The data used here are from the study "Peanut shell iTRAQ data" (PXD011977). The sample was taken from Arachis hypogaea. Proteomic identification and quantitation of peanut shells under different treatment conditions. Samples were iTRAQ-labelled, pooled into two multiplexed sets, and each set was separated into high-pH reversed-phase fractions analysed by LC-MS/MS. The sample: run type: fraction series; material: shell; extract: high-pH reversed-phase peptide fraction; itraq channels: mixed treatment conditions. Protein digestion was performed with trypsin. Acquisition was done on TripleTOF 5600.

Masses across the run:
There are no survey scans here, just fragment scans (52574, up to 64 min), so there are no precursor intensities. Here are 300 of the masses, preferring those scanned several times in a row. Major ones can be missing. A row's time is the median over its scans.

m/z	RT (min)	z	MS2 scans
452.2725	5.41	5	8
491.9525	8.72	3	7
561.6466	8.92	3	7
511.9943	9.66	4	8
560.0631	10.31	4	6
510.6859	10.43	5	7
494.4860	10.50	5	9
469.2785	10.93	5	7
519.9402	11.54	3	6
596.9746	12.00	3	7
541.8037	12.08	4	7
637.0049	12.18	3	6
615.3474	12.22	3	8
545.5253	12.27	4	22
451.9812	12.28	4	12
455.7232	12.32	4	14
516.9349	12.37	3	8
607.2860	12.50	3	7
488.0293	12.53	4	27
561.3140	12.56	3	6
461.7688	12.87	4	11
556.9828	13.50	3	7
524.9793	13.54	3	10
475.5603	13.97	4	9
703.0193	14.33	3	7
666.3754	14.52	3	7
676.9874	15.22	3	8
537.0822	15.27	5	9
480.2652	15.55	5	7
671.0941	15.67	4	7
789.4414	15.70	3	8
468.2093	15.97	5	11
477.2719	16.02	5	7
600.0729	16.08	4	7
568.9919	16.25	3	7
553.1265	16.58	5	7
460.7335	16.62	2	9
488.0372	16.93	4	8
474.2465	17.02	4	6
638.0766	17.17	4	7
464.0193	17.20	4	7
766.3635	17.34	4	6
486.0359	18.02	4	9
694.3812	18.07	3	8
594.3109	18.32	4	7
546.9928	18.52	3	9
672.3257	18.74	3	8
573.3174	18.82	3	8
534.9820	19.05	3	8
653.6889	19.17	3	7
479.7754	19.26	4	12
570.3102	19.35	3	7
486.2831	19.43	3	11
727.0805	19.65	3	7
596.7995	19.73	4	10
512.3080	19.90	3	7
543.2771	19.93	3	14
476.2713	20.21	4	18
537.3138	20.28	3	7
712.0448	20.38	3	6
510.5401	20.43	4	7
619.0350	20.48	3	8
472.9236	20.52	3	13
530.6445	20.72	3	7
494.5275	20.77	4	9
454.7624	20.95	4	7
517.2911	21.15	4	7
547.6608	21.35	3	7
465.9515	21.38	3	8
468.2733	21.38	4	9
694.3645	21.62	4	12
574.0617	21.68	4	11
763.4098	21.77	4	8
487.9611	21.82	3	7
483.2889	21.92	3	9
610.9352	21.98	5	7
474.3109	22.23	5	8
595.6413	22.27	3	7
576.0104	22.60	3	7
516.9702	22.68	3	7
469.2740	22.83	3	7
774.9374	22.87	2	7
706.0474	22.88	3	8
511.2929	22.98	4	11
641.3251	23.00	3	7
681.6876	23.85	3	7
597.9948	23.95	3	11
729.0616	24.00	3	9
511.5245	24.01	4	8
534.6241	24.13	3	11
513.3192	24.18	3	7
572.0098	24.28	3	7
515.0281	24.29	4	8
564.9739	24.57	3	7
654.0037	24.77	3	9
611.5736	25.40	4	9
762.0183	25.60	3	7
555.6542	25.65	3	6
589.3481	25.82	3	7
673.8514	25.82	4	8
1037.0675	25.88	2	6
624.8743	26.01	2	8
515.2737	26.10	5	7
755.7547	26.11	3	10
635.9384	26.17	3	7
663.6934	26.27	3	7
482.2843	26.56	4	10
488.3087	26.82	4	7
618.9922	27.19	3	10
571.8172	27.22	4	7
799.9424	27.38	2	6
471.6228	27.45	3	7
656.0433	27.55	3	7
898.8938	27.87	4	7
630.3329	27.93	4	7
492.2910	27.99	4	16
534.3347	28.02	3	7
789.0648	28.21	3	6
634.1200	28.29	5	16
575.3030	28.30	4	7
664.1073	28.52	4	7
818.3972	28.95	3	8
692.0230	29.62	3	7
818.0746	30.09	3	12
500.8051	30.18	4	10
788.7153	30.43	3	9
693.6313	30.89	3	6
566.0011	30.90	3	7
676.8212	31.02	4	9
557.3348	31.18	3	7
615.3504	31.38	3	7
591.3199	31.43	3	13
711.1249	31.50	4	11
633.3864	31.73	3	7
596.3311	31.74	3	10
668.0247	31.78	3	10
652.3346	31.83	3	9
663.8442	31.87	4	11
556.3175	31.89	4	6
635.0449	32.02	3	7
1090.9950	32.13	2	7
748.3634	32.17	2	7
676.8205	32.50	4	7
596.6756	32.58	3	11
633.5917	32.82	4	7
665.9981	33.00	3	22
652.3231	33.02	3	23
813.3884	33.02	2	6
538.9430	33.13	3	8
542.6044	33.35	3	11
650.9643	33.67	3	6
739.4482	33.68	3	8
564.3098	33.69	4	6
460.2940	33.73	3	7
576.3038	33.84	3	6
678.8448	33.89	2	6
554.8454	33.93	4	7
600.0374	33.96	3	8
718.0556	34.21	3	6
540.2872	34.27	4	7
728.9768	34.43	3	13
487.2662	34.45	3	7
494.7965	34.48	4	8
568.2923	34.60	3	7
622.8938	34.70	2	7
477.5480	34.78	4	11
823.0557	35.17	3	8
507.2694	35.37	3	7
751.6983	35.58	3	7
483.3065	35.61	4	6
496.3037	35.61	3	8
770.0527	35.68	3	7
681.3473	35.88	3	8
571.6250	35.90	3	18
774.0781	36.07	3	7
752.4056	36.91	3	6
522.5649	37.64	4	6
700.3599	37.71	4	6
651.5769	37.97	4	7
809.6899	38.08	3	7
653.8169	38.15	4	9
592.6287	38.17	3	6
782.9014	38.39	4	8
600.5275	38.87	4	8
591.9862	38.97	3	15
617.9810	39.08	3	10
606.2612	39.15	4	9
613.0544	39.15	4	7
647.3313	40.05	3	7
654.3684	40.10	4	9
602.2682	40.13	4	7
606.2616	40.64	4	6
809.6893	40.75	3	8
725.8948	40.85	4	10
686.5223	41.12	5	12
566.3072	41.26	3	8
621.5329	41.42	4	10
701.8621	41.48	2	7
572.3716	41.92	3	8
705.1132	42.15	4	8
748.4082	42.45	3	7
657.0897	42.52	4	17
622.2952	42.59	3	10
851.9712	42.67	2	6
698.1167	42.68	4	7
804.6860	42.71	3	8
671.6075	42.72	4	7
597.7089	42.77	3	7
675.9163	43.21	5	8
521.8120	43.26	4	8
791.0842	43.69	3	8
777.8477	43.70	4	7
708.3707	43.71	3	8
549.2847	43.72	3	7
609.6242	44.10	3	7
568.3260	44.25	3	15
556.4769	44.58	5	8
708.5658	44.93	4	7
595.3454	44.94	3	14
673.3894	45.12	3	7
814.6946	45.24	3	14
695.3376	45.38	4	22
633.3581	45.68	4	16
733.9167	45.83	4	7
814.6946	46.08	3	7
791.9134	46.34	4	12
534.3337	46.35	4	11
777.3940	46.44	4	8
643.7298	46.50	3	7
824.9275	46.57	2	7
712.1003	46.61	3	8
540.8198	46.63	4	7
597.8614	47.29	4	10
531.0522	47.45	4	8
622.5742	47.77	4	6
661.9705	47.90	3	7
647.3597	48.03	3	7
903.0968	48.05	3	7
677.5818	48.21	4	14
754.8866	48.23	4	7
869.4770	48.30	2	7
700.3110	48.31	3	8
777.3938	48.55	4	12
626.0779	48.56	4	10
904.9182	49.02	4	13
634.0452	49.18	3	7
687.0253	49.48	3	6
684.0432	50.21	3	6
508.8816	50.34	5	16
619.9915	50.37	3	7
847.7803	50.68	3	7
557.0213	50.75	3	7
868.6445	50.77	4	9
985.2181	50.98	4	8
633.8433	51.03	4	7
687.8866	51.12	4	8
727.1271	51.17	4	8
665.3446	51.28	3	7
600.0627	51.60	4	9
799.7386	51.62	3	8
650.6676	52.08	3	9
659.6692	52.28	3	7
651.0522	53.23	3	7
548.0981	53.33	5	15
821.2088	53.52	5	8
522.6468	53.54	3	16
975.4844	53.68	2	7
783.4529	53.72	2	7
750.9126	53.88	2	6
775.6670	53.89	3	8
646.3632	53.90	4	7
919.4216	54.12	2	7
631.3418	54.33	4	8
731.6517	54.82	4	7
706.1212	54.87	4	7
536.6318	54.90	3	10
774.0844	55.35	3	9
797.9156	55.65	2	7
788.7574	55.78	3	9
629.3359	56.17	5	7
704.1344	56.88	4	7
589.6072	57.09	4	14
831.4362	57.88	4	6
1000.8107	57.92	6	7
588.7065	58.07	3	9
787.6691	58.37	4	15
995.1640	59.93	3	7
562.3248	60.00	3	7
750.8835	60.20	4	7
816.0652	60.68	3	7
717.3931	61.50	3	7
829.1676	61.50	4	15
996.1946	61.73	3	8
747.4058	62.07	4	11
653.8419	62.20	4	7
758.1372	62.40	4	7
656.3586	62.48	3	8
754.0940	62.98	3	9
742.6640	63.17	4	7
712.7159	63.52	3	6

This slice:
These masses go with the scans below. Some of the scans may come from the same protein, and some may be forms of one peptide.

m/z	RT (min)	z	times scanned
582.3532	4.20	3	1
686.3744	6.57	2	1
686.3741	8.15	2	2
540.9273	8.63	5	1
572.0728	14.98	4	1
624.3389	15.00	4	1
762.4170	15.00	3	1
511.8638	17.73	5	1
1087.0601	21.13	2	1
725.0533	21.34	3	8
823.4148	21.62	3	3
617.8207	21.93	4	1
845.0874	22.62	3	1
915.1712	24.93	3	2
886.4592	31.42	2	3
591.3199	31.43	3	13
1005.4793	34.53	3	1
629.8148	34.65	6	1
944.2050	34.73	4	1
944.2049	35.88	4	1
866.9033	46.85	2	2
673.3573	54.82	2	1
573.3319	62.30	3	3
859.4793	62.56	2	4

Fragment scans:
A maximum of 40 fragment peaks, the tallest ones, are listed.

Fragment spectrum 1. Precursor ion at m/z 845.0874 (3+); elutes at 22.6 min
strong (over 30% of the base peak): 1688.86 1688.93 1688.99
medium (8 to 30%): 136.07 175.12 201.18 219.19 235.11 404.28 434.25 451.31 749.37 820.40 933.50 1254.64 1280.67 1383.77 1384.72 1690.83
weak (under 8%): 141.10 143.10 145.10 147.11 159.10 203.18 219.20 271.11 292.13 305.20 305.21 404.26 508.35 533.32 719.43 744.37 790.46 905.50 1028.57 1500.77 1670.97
Ions assigned:
  175.12 y1 +R
  749.37 y6
  820.40 y7 +A
  933.50 y8 +I
  1280.67 y11 +PHL
  404.28 b1 +(+304.21)-V
  719.43 b4 +VSE
  790.46 b5 +A
  905.50 b6 +D
  744.37 b11²⁺
  1028.57 y9-H2O
  136.07 immonium Y
  305.21 tag ion
Putative peptide: (+304.21)-VVSEADGYQPHLIAPEQGYR (confident)
From: Dynamin-related protein 1E (Ahy_B09g095529, A0A444XEG6)

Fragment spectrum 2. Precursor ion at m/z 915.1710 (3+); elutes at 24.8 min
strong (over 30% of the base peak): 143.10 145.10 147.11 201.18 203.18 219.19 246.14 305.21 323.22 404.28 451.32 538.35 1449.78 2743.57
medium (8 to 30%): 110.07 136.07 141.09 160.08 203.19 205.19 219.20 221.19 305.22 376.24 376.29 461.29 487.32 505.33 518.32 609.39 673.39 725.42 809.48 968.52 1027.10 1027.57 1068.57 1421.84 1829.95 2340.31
Ions assigned:
  451.32 y1 +K(+304.21)
  538.35 y2 +S
  609.39 y3 +A
  809.48 y5 +AE
  2340.31 y16
  404.28 b1 +(+304.21)-V
  376.29 a1
  2743.57 parent
  110.07 immonium H
  136.07 immonium Y
Putative peptide: (+304.21)-VK(+304.21)WGGYHVITNAAEASK(+304.21) (leaning)
From: a variant or close relative of Pectinesterase (Ahy_A05g025042, A0A445D7V0), if the peptide is right

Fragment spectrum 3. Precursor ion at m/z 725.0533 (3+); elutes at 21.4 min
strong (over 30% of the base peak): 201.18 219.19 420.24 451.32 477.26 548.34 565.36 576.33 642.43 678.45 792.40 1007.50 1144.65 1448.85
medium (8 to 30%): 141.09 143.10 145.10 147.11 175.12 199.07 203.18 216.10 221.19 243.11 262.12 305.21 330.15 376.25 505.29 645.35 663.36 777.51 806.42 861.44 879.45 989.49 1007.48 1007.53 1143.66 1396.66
Ions assigned:
  451.32 y1 +K(+304.21)
  565.36 y2 +N
  678.45 y3 +L
  777.51 y4 +V
  420.24 b1 +(+304.21)-D
  477.26 b2 +G
  576.33 b3 +V
  663.36 b4 +S
  792.40 b5 +E
  879.45 b6 +S
  1007.50 b7 +Q
  1396.66 b10 +FNQ
  645.35 b4-H2O
  989.49 b7-H2O
  548.34 a3
  216.10 internal SQ
  243.11 internal NQ
  262.12 internal FN
  305.21 tag ion
Putative peptide: (+304.21)-DGVSESQFNQVLNK(+304.21) (confident)
From: Protein argonaute (Ahy_A07g031552, A0A445C479)

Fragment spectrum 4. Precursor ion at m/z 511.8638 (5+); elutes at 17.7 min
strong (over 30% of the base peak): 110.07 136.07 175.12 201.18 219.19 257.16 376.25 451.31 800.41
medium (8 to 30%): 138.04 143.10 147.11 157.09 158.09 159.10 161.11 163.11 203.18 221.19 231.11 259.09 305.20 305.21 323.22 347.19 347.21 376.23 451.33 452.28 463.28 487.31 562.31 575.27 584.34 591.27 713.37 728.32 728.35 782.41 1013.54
Ions assigned:
  175.12 y1 +R
  347.19 y3 +TA
  591.27 y5 +ED
  728.32 y6 +H
  376.25 b1 +(+304.21)-A
  257.16 b2²⁺ +H
  584.34 b3 +A
  713.37 b4 +E
  800.41 b5 +S
  1013.54 b7 +VN
  158.09 y1-NH3
  782.41 b5-H2O
  110.07 immonium H
Putative peptide: (+304.21)-AHAESVNLQFESPLHEDTAR (fairly confident)
From: aspartate-semialdehyde dehydrogenase (Ahy_A03g010781, A0A445DNJ6)

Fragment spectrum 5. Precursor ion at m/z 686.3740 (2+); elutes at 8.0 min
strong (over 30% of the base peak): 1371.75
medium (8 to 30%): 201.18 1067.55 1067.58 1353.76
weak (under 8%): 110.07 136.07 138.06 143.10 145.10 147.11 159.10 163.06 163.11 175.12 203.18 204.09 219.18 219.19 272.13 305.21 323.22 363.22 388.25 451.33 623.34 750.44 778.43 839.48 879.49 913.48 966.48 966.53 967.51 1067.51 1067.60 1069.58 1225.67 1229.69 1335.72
Ions assigned:
  175.12 y1 +R
  966.48 y9
  913.48 b6
  272.13 y2-NH3
  136.07 immonium Y
  305.21 tag ion
Putative peptide: (+304.21)-TSTGVYVANR (fairly confident)
From: Proteasome subunit beta (Ahy_A10g048019, A0A445B427)

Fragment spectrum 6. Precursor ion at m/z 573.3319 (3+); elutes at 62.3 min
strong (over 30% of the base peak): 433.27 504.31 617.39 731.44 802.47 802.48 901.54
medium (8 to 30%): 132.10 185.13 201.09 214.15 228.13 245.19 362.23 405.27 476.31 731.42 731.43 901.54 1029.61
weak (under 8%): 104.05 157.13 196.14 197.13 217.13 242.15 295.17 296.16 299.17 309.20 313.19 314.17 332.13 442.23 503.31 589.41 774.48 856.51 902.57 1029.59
Ions assigned:
  132.10 y1 +L
  245.19 y2 +L
  362.23 b1 +(+304.21)-G
  433.27 b2 +A
  504.31 b3 +A
  617.39 b4 +L
  731.44 b5 +N
  802.47 b6 +A
  901.54 b7 +V
  1029.61 b8 +Q
  405.27 a2
  476.31 a3
  774.48 a6
  185.13 internal AL
  201.09 internal AE
  214.15 internal QI-CO
  228.13 internal LN
  242.15 internal QI
  296.16 internal IAE-H2O
  299.17 internal ALN
  313.19 internal QIA
  314.17 internal IAE
  332.13 internal AEM
  104.05 immonium M
Putative peptide: (+304.21)-GAALNAVQIAEMLL (confident)
From: aspartate-semialdehyde dehydrogenase (Ahy_A03g010781, A0A445DNJ6)

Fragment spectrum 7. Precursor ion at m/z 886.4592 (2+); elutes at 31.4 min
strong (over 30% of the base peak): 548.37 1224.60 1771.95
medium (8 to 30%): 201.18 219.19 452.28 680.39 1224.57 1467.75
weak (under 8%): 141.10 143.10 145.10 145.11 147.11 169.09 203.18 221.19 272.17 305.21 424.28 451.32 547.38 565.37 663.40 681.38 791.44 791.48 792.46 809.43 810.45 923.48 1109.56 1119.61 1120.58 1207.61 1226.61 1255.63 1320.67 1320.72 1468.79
Ions assigned:
  451.32 y1 +K(+304.21)
  548.37 y2 +P
  663.40 y3 +D
  1207.61 y7
  1320.67 y8 +L
  452.28 b1 +(+304.21)-F
  565.37 b2 +L
  680.39 b3 +D
  809.43 b4 +E
  923.48 b5 +N
  1109.56 b6 +W
  1224.60 b7 +D
  424.28 a1
  1771.95 parent
Putative peptide: (+304.21)-FLDENWDPK(+304.21) (confident)
From: Protein argonaute (Ahy_A07g031552, A0A445C479)

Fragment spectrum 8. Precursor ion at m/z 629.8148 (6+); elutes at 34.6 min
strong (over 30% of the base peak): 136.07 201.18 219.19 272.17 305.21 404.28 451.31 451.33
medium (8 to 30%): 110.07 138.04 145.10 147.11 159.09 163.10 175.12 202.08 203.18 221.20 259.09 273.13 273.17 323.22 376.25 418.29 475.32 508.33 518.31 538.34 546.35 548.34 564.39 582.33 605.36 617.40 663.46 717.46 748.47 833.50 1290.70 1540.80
Ions assigned:
  451.33 y1 +K(+304.21)
  508.33 y2 +G
  833.50 y5 +PVE
  1290.70 y9
  1540.80 y11 +SY
  404.28 b1 +(+304.21)-V
  617.40 b3 +NV
  136.07 immonium Y
  305.21 tag ion
Putative peptide: (+304.21)-VNVNNTEGEFYQYSVALSYEDGRPVEGK(+304.21) at M+1 (tentative); (+304.21)-VNVNN(+0.98)TEGEFYQYSVALSYEDGRPVEGK(+304.21) (doubtful); (+304.21)-VNVN(+0.98)NTEGEFYQYSVALSYEDGRPVEGK(+304.21) (doubtful)
The extra dalton could be deamidation or an isotope peak.
From: Protein argonaute (Ahy_A07g031552, A0A445C479), if the peptide is right

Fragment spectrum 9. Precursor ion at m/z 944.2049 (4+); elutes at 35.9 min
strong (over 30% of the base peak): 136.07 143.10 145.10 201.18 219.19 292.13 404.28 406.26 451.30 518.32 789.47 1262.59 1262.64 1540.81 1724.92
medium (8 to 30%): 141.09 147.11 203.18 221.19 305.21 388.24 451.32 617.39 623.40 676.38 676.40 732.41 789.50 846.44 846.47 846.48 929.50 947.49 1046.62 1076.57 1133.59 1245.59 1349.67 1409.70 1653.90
Ions assigned:
  451.32 y1 +K(+304.21)
  1046.62 y7
  1540.81 y11
  1653.90 y12 +L
  1724.92 y13 +A
  1349.67 y21²⁺
  404.28 b1 +(+304.21)-V
  518.32 b2 +N
  617.39 b3 +V
  732.41 b4 +N(+0.98)
  846.47 b5 +N
  947.49 b6 +T
  1076.57 b7 +E
  1133.59 b8 +G
  1262.59 b9 +E
  1409.70 b10 +F
  929.50 b6-H2O
  1245.59 b9-NH3
  292.13 internal YQ
  136.07 immonium Y
Putative peptide: (+304.21)-VNVN(+0.98)NTEGEFYQYSVALSYEDGRPVEGK(+304.21) (fairly confident); (+304.21)-VNVNN(+0.98)TEGEFYQYSVALSYEDGRPVEGK(+304.21) (doubtful)
The peaks do not settle the modification site.
From: Protein argonaute (Ahy_A07g031552, A0A445C479)

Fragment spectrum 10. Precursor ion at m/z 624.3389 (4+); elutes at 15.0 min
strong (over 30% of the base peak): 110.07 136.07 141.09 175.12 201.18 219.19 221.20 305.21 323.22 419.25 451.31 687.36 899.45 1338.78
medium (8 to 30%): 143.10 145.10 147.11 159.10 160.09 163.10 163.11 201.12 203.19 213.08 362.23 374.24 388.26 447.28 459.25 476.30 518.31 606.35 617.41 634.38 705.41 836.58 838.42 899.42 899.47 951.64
Ions assigned:
  175.12 y1 +R
  459.25 y3 +FH
  687.36 y5 +EV
  899.45 y7 +PD
  836.58 b2 +(+304.21)-K(+304.21)V
  476.30 b3²⁺ +N(+0.98)
  634.38 b7²⁺
  1338.78 b8 +A
  705.41 b9²⁺ +A
  110.07 immonium H
Putative peptide: (+304.21)-K(+304.21)VN(+0.98)ATSGAASVPDEVFHR (confident)
From: Protein SSUH2 homolog (Ahy_B04g072524, A0A444ZN52)

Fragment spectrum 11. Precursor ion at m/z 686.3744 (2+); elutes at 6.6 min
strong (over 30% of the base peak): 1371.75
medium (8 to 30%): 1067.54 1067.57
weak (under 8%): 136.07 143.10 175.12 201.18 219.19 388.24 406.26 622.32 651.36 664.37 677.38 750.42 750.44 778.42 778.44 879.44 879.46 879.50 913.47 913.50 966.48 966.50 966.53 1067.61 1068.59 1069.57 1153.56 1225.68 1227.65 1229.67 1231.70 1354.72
Ions assigned:
  175.12 y1 +R
  622.32 y5
  778.42 y7 +GV
  879.46 y8 +T
  966.50 y9 +S
  406.26 b1 +(+304.21)-T
  651.36 b4 +STG
  750.44 b5 +V
  913.50 b6 +Y
  677.38 parent-H2O²⁺
  1371.75 parent
Putative peptide: (+304.21)-TSTGVYVANR (fairly confident)
From: Proteasome subunit beta (Ahy_A10g048019, A0A445B427)

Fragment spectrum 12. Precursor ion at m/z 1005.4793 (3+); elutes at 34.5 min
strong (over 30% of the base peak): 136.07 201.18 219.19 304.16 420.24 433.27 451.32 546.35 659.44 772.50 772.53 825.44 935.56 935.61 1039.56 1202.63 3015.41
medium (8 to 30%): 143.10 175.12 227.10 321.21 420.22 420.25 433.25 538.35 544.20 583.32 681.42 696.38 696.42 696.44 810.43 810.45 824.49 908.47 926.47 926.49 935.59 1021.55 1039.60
Ions assigned:
  451.32 y1 +K(+304.21)
  538.35 y2 +S
  696.42 y4 +GT
  824.49 y6 +GA
  420.24 b1 +(+304.21)-D
  696.38 b3 +YL
  825.44 b4 +E
  926.49 b5 +T
  1039.56 b6 +L
  1202.63 b7 +Y
  908.47 b5-H2O
  1021.55 b6-H2O
  136.07 immonium Y
Putative peptide: (+304.21)-DYLETLYYGEYM(+15.99)NSGAGAGTSK(+304.21) (fairly confident)
From: Pectinesterase (Ahy_A05g025042, A0A445D7V0)

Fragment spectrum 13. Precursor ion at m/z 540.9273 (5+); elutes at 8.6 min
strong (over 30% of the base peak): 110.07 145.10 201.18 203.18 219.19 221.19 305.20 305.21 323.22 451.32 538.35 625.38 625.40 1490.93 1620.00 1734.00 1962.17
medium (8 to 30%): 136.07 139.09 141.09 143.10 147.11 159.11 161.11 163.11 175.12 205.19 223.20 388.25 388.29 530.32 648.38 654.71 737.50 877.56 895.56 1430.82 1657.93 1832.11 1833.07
Ions assigned:
  451.32 y1 +K(+304.21)
  538.35 y2 +S
  625.38 y3 +S
  737.50 b1 +(+304.21)-K(+304.21)
  895.56 b3 +GT
  1490.93 b5 +YK(+304.21)
  1620.00 b6 +E
  1734.00 b7 +N
  1833.07 b8 +V
  1962.17 b9 +E
  654.71 b9³⁺
  877.56 b3-H2O
  136.07 immonium Y
  305.21 tag ion
Putative peptide: (+304.21)-K(+304.21)GTYK(+304.21)ENVEISSK(+304.21) at M+1 (fairly confident); (+304.21)-K(+304.21)GTYK(+304.21)EN(+0.98)VEISSK(+304.21) (doubtful)
The extra dalton could be deamidation or an isotope peak.
From: Pectinesterase (Ahy_A05g025042, A0A445D7V0)

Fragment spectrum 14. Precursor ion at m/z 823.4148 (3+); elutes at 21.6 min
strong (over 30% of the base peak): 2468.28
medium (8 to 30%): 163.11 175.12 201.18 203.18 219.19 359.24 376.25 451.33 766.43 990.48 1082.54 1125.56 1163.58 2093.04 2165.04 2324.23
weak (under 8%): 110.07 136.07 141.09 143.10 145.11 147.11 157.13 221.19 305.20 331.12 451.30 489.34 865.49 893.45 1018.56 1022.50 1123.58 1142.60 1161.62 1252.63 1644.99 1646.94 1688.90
Ions assigned:
  175.12 y1 +R
  359.24 y3 +AI
  893.45 y7
  1022.50 y8 +E
  990.48 y17²⁺
  2093.04 y18 +I
  376.25 b1 +(+304.21)-A
  489.34 b2 +I
  1082.54 b17-NH3²⁺
  2468.28 parent
  136.07 immonium Y
Putative peptide: (+304.21)-AISNALRGEETENYQEAIR (fairly confident)
From: Protein argonaute (Ahy_A07g031552, A0A445C479)

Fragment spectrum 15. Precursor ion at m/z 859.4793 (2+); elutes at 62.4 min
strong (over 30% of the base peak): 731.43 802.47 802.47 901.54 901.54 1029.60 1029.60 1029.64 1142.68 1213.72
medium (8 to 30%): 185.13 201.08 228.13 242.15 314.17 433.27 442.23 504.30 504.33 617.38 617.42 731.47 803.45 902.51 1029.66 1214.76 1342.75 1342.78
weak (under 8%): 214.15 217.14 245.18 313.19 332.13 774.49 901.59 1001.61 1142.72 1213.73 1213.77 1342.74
The same neutral mass as scan 6, in a different charge state and at about the same time. Shared peaks include that scan's b2, b4, b5, b6, b7, b8 and y2.
Ions assigned:
  245.18 y2 +LL
  433.27 b2 +(+304.21)-GA
  617.38 b4 +AL
  731.43 b5 +N
  802.47 b6 +A
  901.54 b7 +V
  1029.60 b8 +Q
  1142.68 b9 +I
  1213.72 b10 +A
  1342.75 b11 +E
  1001.61 a8
  185.13 internal AL
  201.08 internal AE
  214.15 internal QI-CO
  228.13 internal LN
  242.15 internal QI
  314.17 internal IAE
  332.13 internal AEM
Putative peptide: (+304.21)-GAALNAVQIAEMLL (confident)
From: aspartate-semialdehyde dehydrogenase (Ahy_A03g010781, A0A445DNJ6)

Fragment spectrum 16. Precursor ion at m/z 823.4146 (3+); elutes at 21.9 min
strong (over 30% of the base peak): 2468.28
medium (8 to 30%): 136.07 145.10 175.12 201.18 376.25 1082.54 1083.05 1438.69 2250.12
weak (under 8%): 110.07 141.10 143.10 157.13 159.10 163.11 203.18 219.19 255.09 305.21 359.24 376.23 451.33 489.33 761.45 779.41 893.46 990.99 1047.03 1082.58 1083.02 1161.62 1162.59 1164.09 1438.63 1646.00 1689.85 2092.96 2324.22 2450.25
The same precursor as scan 14 and at about the same time. The peaks in common include that scan's b1, b2, y1, y3 and y7.
Ions assigned:
  175.12 y1 +R
  359.24 y3 +AI
  779.41 y6 +YQE
  893.46 y7 +N
  1438.63 y12
  1047.03 y18²⁺
  376.25 b1 +(+304.21)-A
  489.33 b2 +I
  761.45 b5 +SNA
  1689.85 b13
  990.99 b15²⁺ +YQ
  1082.54 b17-NH3²⁺
  136.07 immonium Y
Putative peptide: (+304.21)-AISNALRGEETENYQEAIR (confident)
From: Protein argonaute (Ahy_A07g031552, A0A445C479)

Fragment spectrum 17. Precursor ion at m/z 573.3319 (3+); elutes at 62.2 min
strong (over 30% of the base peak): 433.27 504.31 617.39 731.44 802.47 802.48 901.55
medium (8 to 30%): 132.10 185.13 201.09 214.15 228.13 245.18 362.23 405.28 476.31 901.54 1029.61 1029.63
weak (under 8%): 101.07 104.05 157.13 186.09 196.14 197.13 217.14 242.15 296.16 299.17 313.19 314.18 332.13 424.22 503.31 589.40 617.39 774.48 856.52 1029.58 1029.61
The same precursor as scan 6 and at about the same time. Recurring here: scan 6's b3, b4, b5, b6, b7, b8, y1 and y2.
Ions assigned:
  132.10 y1 +L
  245.18 y2 +L
  362.23 b1 +(+304.21)-G
  433.27 b2 +A
  504.31 b3 +A
  617.39 b4 +L
  731.44 b5 +N
  802.47 b6 +A
  901.54 b7 +V
  1029.61 b8 +Q
  405.28 a2
  476.31 a3
  589.40 a4
  774.48 a6
  157.13 internal AL-CO
  185.13 internal AL
  186.09 internal NA
  201.09 internal AE
  214.15 internal QI-CO
  228.13 internal LN
  242.15 internal QI
  299.17 internal ALN
  313.19 internal QIA
  332.13 internal AEM
  101.07 immonium Q
  104.05 immonium M
Putative peptide: (+304.21)-GAALNAVQIAEMLL (confident)
From: aspartate-semialdehyde dehydrogenase (Ahy_A03g010781, A0A445DNJ6)

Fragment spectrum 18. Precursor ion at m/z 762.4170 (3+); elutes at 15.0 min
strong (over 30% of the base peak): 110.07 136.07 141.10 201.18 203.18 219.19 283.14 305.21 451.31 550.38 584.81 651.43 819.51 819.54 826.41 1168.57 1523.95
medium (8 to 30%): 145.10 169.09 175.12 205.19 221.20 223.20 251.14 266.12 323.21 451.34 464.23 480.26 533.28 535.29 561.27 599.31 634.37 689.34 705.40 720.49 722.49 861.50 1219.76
Ions assigned:
  451.31 y1 +K(+304.21)
  550.38 y2 +V
  651.43 y3 +T
  722.49 y4 +A
  819.54 y5 +P
  561.27 b4
  689.34 b5 +Q
  826.41 b6 +H
  464.23 b7²⁺ +T
  1168.57 b9 +IQ
  283.14 a2
  480.26 internal QHTI
  110.07 immonium H
  136.07 immonium Y
Putative peptide: YFLHQHTIQLGQPATVK(+304.21) (confident)
From: Proteasome subunit beta (Ahy_A10g048019, A0A445B427)

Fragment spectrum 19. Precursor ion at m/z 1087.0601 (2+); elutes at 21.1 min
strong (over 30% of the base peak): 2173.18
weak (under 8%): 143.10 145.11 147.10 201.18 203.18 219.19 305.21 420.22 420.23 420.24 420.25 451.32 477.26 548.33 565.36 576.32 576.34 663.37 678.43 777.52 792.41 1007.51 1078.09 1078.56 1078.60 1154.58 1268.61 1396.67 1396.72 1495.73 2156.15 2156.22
Same neutral mass as scan 3, at another charge and at about the same time. Shared peaks include that scan's b4, b5, b7, b10, y1, y2, y3 and y4.
Ions assigned:
  451.32 y1 +K(+304.21)
  565.36 y2 +N
  678.43 y3 +L
  777.52 y4 +V
  420.24 b1 +(+304.21)-D
  477.26 b2 +G
  663.37 b4 +VS
  792.41 b5 +E
  1007.51 b7 +SQ
  1154.58 b8 +F
  1268.61 b9 +N
  1396.67 b10 +Q
  1495.73 b11 +V
  548.33 a3
  1078.09 parent-H2O²⁺
  1078.56 parent-NH3²⁺
  2173.18 parent
  1078.60 parent-H2O²⁺ M+1
Putative peptide: (+304.21)-DGVSESQFNQVLNK(+304.21) (confident)
From: Protein argonaute (Ahy_A07g031552, A0A445C479)

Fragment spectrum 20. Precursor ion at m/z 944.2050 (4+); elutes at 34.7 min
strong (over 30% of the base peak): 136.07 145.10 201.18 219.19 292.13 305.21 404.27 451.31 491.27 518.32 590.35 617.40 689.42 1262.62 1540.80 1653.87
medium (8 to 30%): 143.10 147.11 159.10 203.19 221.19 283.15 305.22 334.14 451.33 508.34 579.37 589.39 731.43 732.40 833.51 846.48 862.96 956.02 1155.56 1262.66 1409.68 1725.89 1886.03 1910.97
The same precursor as scan 9. A modification may sit on another residue here, which would move the fragments between the two sites. Recurring here: scan 9's b2, b3, b5, b9, b10, y1, y11 and y12.
Ions assigned:
  451.33 y1 +K(+304.21)
  508.34 y2 +G
  833.51 y5 +PVE
  1540.80 y11
  1653.87 y12 +L
  862.96 y13²⁺ +A
  956.02 y15²⁺ +SV
  518.32 b2 +(+304.21)-VN
  617.40 b3 +V
  731.43 b4 +N
  846.48 b5 +N(+0.98)
  1262.62 b9
  1409.68 b10 +F
  589.39 a3
  334.14 internal GEF
Putative peptide: (+304.21)-VNVNN(+0.98)TEGEFYQYSVALSYEDGRPVEGK(+304.21) (leaning); (+304.21)-VNVN(+0.98)NTEGEFYQYSVALSYEDGRPVEGK(+304.21) (doubtful)
The peaks do not settle the modification site.
From: Protein argonaute (Ahy_A07g031552, A0A445C479)

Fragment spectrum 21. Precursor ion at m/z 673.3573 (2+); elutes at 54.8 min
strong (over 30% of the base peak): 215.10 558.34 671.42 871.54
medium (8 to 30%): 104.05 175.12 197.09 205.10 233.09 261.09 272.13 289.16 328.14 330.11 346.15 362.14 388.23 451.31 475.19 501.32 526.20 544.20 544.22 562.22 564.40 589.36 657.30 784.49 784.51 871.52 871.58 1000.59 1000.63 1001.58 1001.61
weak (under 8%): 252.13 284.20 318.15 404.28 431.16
Ions assigned:
  175.12 y1 +R
  289.16 y2 +N
  388.23 y3 +V
  501.32 y4 +L
  558.34 y5 +G
  671.42 y6 +I
  784.51 y7 +L
  871.54 y8 +S
  1000.59 y9 +E
  215.10 b2 +(+42.01)-AT
  346.15 b3 +M
  475.19 b4 +E
  562.22 b5 +S
  197.09 b2-H2O
  328.14 b3-H2O
  544.22 b5-H2O
  657.30 b6-H2O
  318.15 a3
  284.20 internal LIG
  362.14 internal TME
  104.05 immonium M
Putative peptide: (+42.01)-ATMESLIGLVNR (confident)
From: Dynamin-related protein 1E (Ahy_B09g095529, A0A444XEG6)

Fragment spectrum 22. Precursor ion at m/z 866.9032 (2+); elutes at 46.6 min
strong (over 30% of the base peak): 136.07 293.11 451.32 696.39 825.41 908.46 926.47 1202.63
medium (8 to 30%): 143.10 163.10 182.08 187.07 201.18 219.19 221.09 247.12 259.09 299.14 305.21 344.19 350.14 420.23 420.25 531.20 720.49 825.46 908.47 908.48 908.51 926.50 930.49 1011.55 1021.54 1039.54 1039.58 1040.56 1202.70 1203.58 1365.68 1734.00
Compared with scan 12, the neutral mass is about 1281.62 Da lighter. Recurring here: that scan's b1, b3, b5, b6 and b7.
Ions assigned:
  182.08 y1 +Y
  531.20 y4 +YGE
  420.23 b1 +(+304.21)-D
  696.39 b3 +YL
  825.41 b4 +E
  926.47 b5 +T
  1039.58 b6 +L
  1202.63 b7 +Y
  1365.68 b8 +Y
  293.11 y2-H2O
  350.14 y3-H2O
  908.47 b5-H2O
  1021.54 b6-H2O
  305.21 tag ion
Putative peptide: (+304.21)-DYLETLYYGEY (confident)
From: Pectinesterase (Ahy_A05g025042, A0A445D7V0)

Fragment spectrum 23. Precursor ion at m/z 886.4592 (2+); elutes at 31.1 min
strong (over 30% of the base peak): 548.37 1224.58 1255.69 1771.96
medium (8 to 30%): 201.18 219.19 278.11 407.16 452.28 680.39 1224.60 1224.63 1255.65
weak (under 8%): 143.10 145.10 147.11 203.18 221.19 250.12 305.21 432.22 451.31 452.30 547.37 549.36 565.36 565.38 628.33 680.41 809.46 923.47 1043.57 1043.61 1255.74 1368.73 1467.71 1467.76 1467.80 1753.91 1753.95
Same precursor as scan 7 and at about the same time. Shared peaks include that scan's b1, b2, b3, b5, b7, y1 and y2.
Ions assigned:
  451.31 y1 +K(+304.21)
  548.37 y2 +P
  452.28 b1 +(+304.21)-F
  565.36 b2 +L
  680.39 b3 +D
  923.47 b5 +EN
  1224.58 b7 +WD
  305.21 tag ion
Putative peptide: (+304.21)-FLDENWDPK(+304.21) (confident)
From: Protein argonaute (Ahy_A07g031552, A0A445C479)

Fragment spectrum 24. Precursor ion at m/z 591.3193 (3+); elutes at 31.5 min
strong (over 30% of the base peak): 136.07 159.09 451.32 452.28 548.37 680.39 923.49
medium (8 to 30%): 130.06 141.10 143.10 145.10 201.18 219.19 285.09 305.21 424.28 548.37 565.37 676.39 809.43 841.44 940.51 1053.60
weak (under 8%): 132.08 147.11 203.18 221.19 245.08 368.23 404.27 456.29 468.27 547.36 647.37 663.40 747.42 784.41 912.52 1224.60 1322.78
The same neutral mass as scan 7, at another charge and at about the same time. The peaks in common include scan 7's b2, b3, b4, b5, b7, y1, y2 and y3.
Ions assigned:
  451.32 y1 +K(+304.21)
  548.37 y2 +P
  663.40 y3 +D
  452.28 b1 +(+304.21)-F
  565.37 b2 +L
  680.39 b3 +D
  809.43 b4 +E
  923.49 b5 +N
  1224.60 b7 +WD
  547.36 b2-H2O
  424.28 a1
  245.08 internal DE
  159.09 immonium W
  305.21 tag ion
Putative peptide: (+304.21)-FLDENWDPK(+304.21) (confident)
From: Protein argonaute (Ahy_A07g031552, A0A445C479)

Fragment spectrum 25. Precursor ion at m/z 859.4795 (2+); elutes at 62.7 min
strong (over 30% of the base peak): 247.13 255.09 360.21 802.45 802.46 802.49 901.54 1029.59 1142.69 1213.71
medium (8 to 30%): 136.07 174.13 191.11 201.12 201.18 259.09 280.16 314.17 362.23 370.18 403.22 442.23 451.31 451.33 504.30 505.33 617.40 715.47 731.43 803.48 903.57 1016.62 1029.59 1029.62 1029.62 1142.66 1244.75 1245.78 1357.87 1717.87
The same precursor as scan 15 and at about the same time. Recurring here: that scan's b5, b6, b7, b8, b9 and b10.
Ions assigned:
  362.23 b1 +(+304.21)-G
  504.30 b3 +AA
  617.40 b4 +L
  731.43 b5 +N
  802.46 b6 +A
  901.54 b7 +V
  1029.59 b8 +Q
  1142.69 b9 +I
  1213.71 b10 +A
  314.17 internal IAE
Putative peptide: (+304.21)-GAALNAVQIAEMLL (confident)
From: aspartate-semialdehyde dehydrogenase (Ahy_A03g010781, A0A445DNJ6)

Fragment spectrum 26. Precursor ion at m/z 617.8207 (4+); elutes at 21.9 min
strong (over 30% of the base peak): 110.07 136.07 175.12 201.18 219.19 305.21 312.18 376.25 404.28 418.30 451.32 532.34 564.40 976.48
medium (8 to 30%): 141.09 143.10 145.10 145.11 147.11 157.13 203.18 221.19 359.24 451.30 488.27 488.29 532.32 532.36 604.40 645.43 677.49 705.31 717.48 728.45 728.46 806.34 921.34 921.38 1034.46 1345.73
Same neutral mass as scan 14, at another charge and at about the same time. The peaks in common include that scan's b1, y1 and y3.
Ions assigned:
  175.12 y1 +R
  359.24 y3 +AI
  488.29 y4 +E
  376.25 b1 +(+304.21)-A
  1345.73 b10
  136.07 immonium Y
  305.21 tag ion
Putative peptide: (+304.21)-AISNALRGEETENYQEAIR (fairly confident)
From: Protein argonaute (Ahy_A07g031552, A0A445C479)

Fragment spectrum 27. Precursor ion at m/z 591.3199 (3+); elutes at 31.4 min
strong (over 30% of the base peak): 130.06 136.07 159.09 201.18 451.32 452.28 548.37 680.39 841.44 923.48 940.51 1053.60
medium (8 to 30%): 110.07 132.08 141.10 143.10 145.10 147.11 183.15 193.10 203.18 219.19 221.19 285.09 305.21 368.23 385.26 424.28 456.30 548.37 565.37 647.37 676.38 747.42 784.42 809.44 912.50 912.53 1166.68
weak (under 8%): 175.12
The same precursor as scan 24 and at about the same time. Recurring here: scan 24's b1, b2, b3, b4, b5, y1 and y2.
Ions assigned:
  451.32 y1 +K(+304.21)
  548.37 y2 +P
  452.28 b1 +(+304.21)-F
  565.37 b2 +L
  680.39 b3 +D
  809.44 b4 +E
  923.48 b5 +N
  424.28 a1
  159.09 immonium W
  305.21 tag ion
Putative peptide: (+304.21)-FLDENWDPK(+304.21) (confident)
From: Protein argonaute (Ahy_A07g031552, A0A445C479)

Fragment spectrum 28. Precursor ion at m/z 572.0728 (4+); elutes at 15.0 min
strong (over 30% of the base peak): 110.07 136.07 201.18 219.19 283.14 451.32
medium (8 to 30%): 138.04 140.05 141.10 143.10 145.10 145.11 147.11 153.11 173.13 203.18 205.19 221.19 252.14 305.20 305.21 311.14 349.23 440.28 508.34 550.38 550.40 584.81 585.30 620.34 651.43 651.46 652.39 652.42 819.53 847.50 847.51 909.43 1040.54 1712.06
The same neutral mass as scan 18, in a different charge state and at about the same time. Shared peaks include scan 18's y1, y2, y3 and y5.
Ions assigned:
  451.32 y1 +K(+304.21)
  550.38 y2 +V
  651.43 y3 +T
  819.53 y5 +PA
  311.14 b2 +YF
  1040.54 b8
  584.81 b9²⁺ +Q
  909.43 b7-H2O
  283.14 a2
  110.07 immonium H
  136.07 immonium Y
  305.21 tag ion
Putative peptide: YFLHQHTIQLGQPATVK(+304.21) (fairly confident)
From: Proteasome subunit beta (Ahy_A10g048019, A0A445B427)

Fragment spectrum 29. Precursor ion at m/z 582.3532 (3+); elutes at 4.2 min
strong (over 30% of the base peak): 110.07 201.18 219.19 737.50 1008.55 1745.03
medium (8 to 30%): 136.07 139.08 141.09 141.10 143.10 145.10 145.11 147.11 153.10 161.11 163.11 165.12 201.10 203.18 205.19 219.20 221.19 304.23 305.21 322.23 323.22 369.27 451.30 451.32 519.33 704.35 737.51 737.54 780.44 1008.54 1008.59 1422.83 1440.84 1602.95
Ions assigned:
  451.32 y1 +K(+304.21)
  780.44 y4 +SNQ
  1008.54 y6 +PM
  737.51 b1 +(+304.21)-K(+304.21)
  369.27 b1²⁺
Putative peptide: (+304.21)-K(+304.21)PMSNQK(+304.21) (fairly confident)
From: Pectinesterase (Ahy_A05g025042, A0A445D7V0)

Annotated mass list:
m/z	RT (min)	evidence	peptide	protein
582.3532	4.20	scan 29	(+304.21)-K(+304.21)PMSNQK(+304.21)	Pectinesterase (A0A445D7V0)
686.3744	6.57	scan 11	(+304.21)-TSTGVYVANR	Proteasome subunit beta (A0A445B427)
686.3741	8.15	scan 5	(+304.21)-TSTGVYVANR	Proteasome subunit beta (A0A445B427)
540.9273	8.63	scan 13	(+304.21)-K(+304.21)GTYK(+304.21)ENVEISSK(+304.21) at M+1	Pectinesterase (A0A445D7V0)
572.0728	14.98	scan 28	YFLHQHTIQLGQPATVK(+304.21)	Proteasome subunit beta (A0A445B427)
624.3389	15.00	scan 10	(+304.21)-K(+304.21)VN(+0.98)ATSGAASVPDEVFHR	Protein SSUH2 homolog (A0A444ZN52)
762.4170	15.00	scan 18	YFLHQHTIQLGQPATVK(+304.21)	Proteasome subunit beta (A0A445B427)
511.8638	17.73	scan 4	(+304.21)-AHAESVNLQFESPLHEDTAR	aspartate-semialdehyde dehydrogenase (A0A445DNJ6)
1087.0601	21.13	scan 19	(+304.21)-DGVSESQFNQVLNK(+304.21)	Protein argonaute (A0A445C479)
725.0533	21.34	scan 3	(+304.21)-DGVSESQFNQVLNK(+304.21)	Protein argonaute (A0A445C479)
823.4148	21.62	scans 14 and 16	(+304.21)-AISNALRGEETENYQEAIR	Protein argonaute (A0A445C479)
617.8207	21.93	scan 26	(+304.21)-AISNALRGEETENYQEAIR	Protein argonaute (A0A445C479)
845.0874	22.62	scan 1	(+304.21)-VVSEADGYQPHLIAPEQGYR	Dynamin-related protein 1E (A0A444XEG6)
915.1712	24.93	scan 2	(+304.21)-VK(+304.21)WGGYHVITNAAEASK(+304.21) (uncertain)	a variant or close relative of Pectinesterase (A0A445D7V0), if the peptide is right
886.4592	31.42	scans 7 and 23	(+304.21)-FLDENWDPK(+304.21)	Protein argonaute (A0A445C479)
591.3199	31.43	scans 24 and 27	(+304.21)-FLDENWDPK(+304.21)	Protein argonaute (A0A445C479)
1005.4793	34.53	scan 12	(+304.21)-DYLETLYYGEYM(+15.99)NSGAGAGTSK(+304.21)	Pectinesterase (A0A445D7V0)
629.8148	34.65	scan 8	(+304.21)-VNVNNTEGEFYQYSVALSYEDGRPVEGK(+304.21) at M+1 (uncertain)	Protein argonaute (A0A445C479), if the peptide is right
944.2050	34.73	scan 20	(+304.21)-VNVNN(+0.98)TEGEFYQYSVALSYEDGRPVEGK(+304.21) (site uncertain)	Protein argonaute (A0A445C479)
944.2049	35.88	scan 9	(+304.21)-VNVN(+0.98)NTEGEFYQYSVALSYEDGRPVEGK(+304.21) (site uncertain)	Protein argonaute (A0A445C479)
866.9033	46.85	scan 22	(+304.21)-DYLETLYYGEY	Pectinesterase (A0A445D7V0)
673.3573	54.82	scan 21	(+42.01)-ATMESLIGLVNR	Dynamin-related protein 1E (A0A444XEG6)
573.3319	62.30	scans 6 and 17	(+304.21)-GAALNAVQIAEMLL	aspartate-semialdehyde dehydrogenase (A0A445DNJ6)
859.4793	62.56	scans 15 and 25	(+304.21)-GAALNAVQIAEMLL	aspartate-semialdehyde dehydrogenase (A0A445DNJ6)

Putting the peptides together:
- Scans 1 and 21: 2 peptides of Dynamin-related protein 1E (Ahy_B09g095529, A0A444XEG6). These scans cover residues 2-13 and 394-413 of its 638 residues.
- Scans 3, 7, 9, 14, 16, 19, 20, 23, 24, 26 and 27: 4 peptides of Protein argonaute (Ahy_A07g031552, A0A445C479). These scans cover residues 67-94, 193-211, 729-742 and 753-761 of its 911 residues. Scan 8 may belong here too.
- Scans 4, 6, 15, 17 and 25: 2 peptides of aspartate-semialdehyde dehydrogenase (Ahy_A03g010781, A0A445DNJ6). These scans cover residues 283-302 and 363-376 of its 376 residues.
- Scans 5, 11, 18 and 28: 2 peptides of Proteasome subunit beta (Ahy_A10g048019, A0A445B427). These scans cover residues 34-43 and 75-91 of its 251 residues.
- Scans 12, 13, 22 and 29: 4 peptides of Pectinesterase (Ahy_A05g025042, A0A445D7V0). These scans cover residues 275-287, 408-414 and 490-511 of its 553 residues. Scan 2 may belong here too.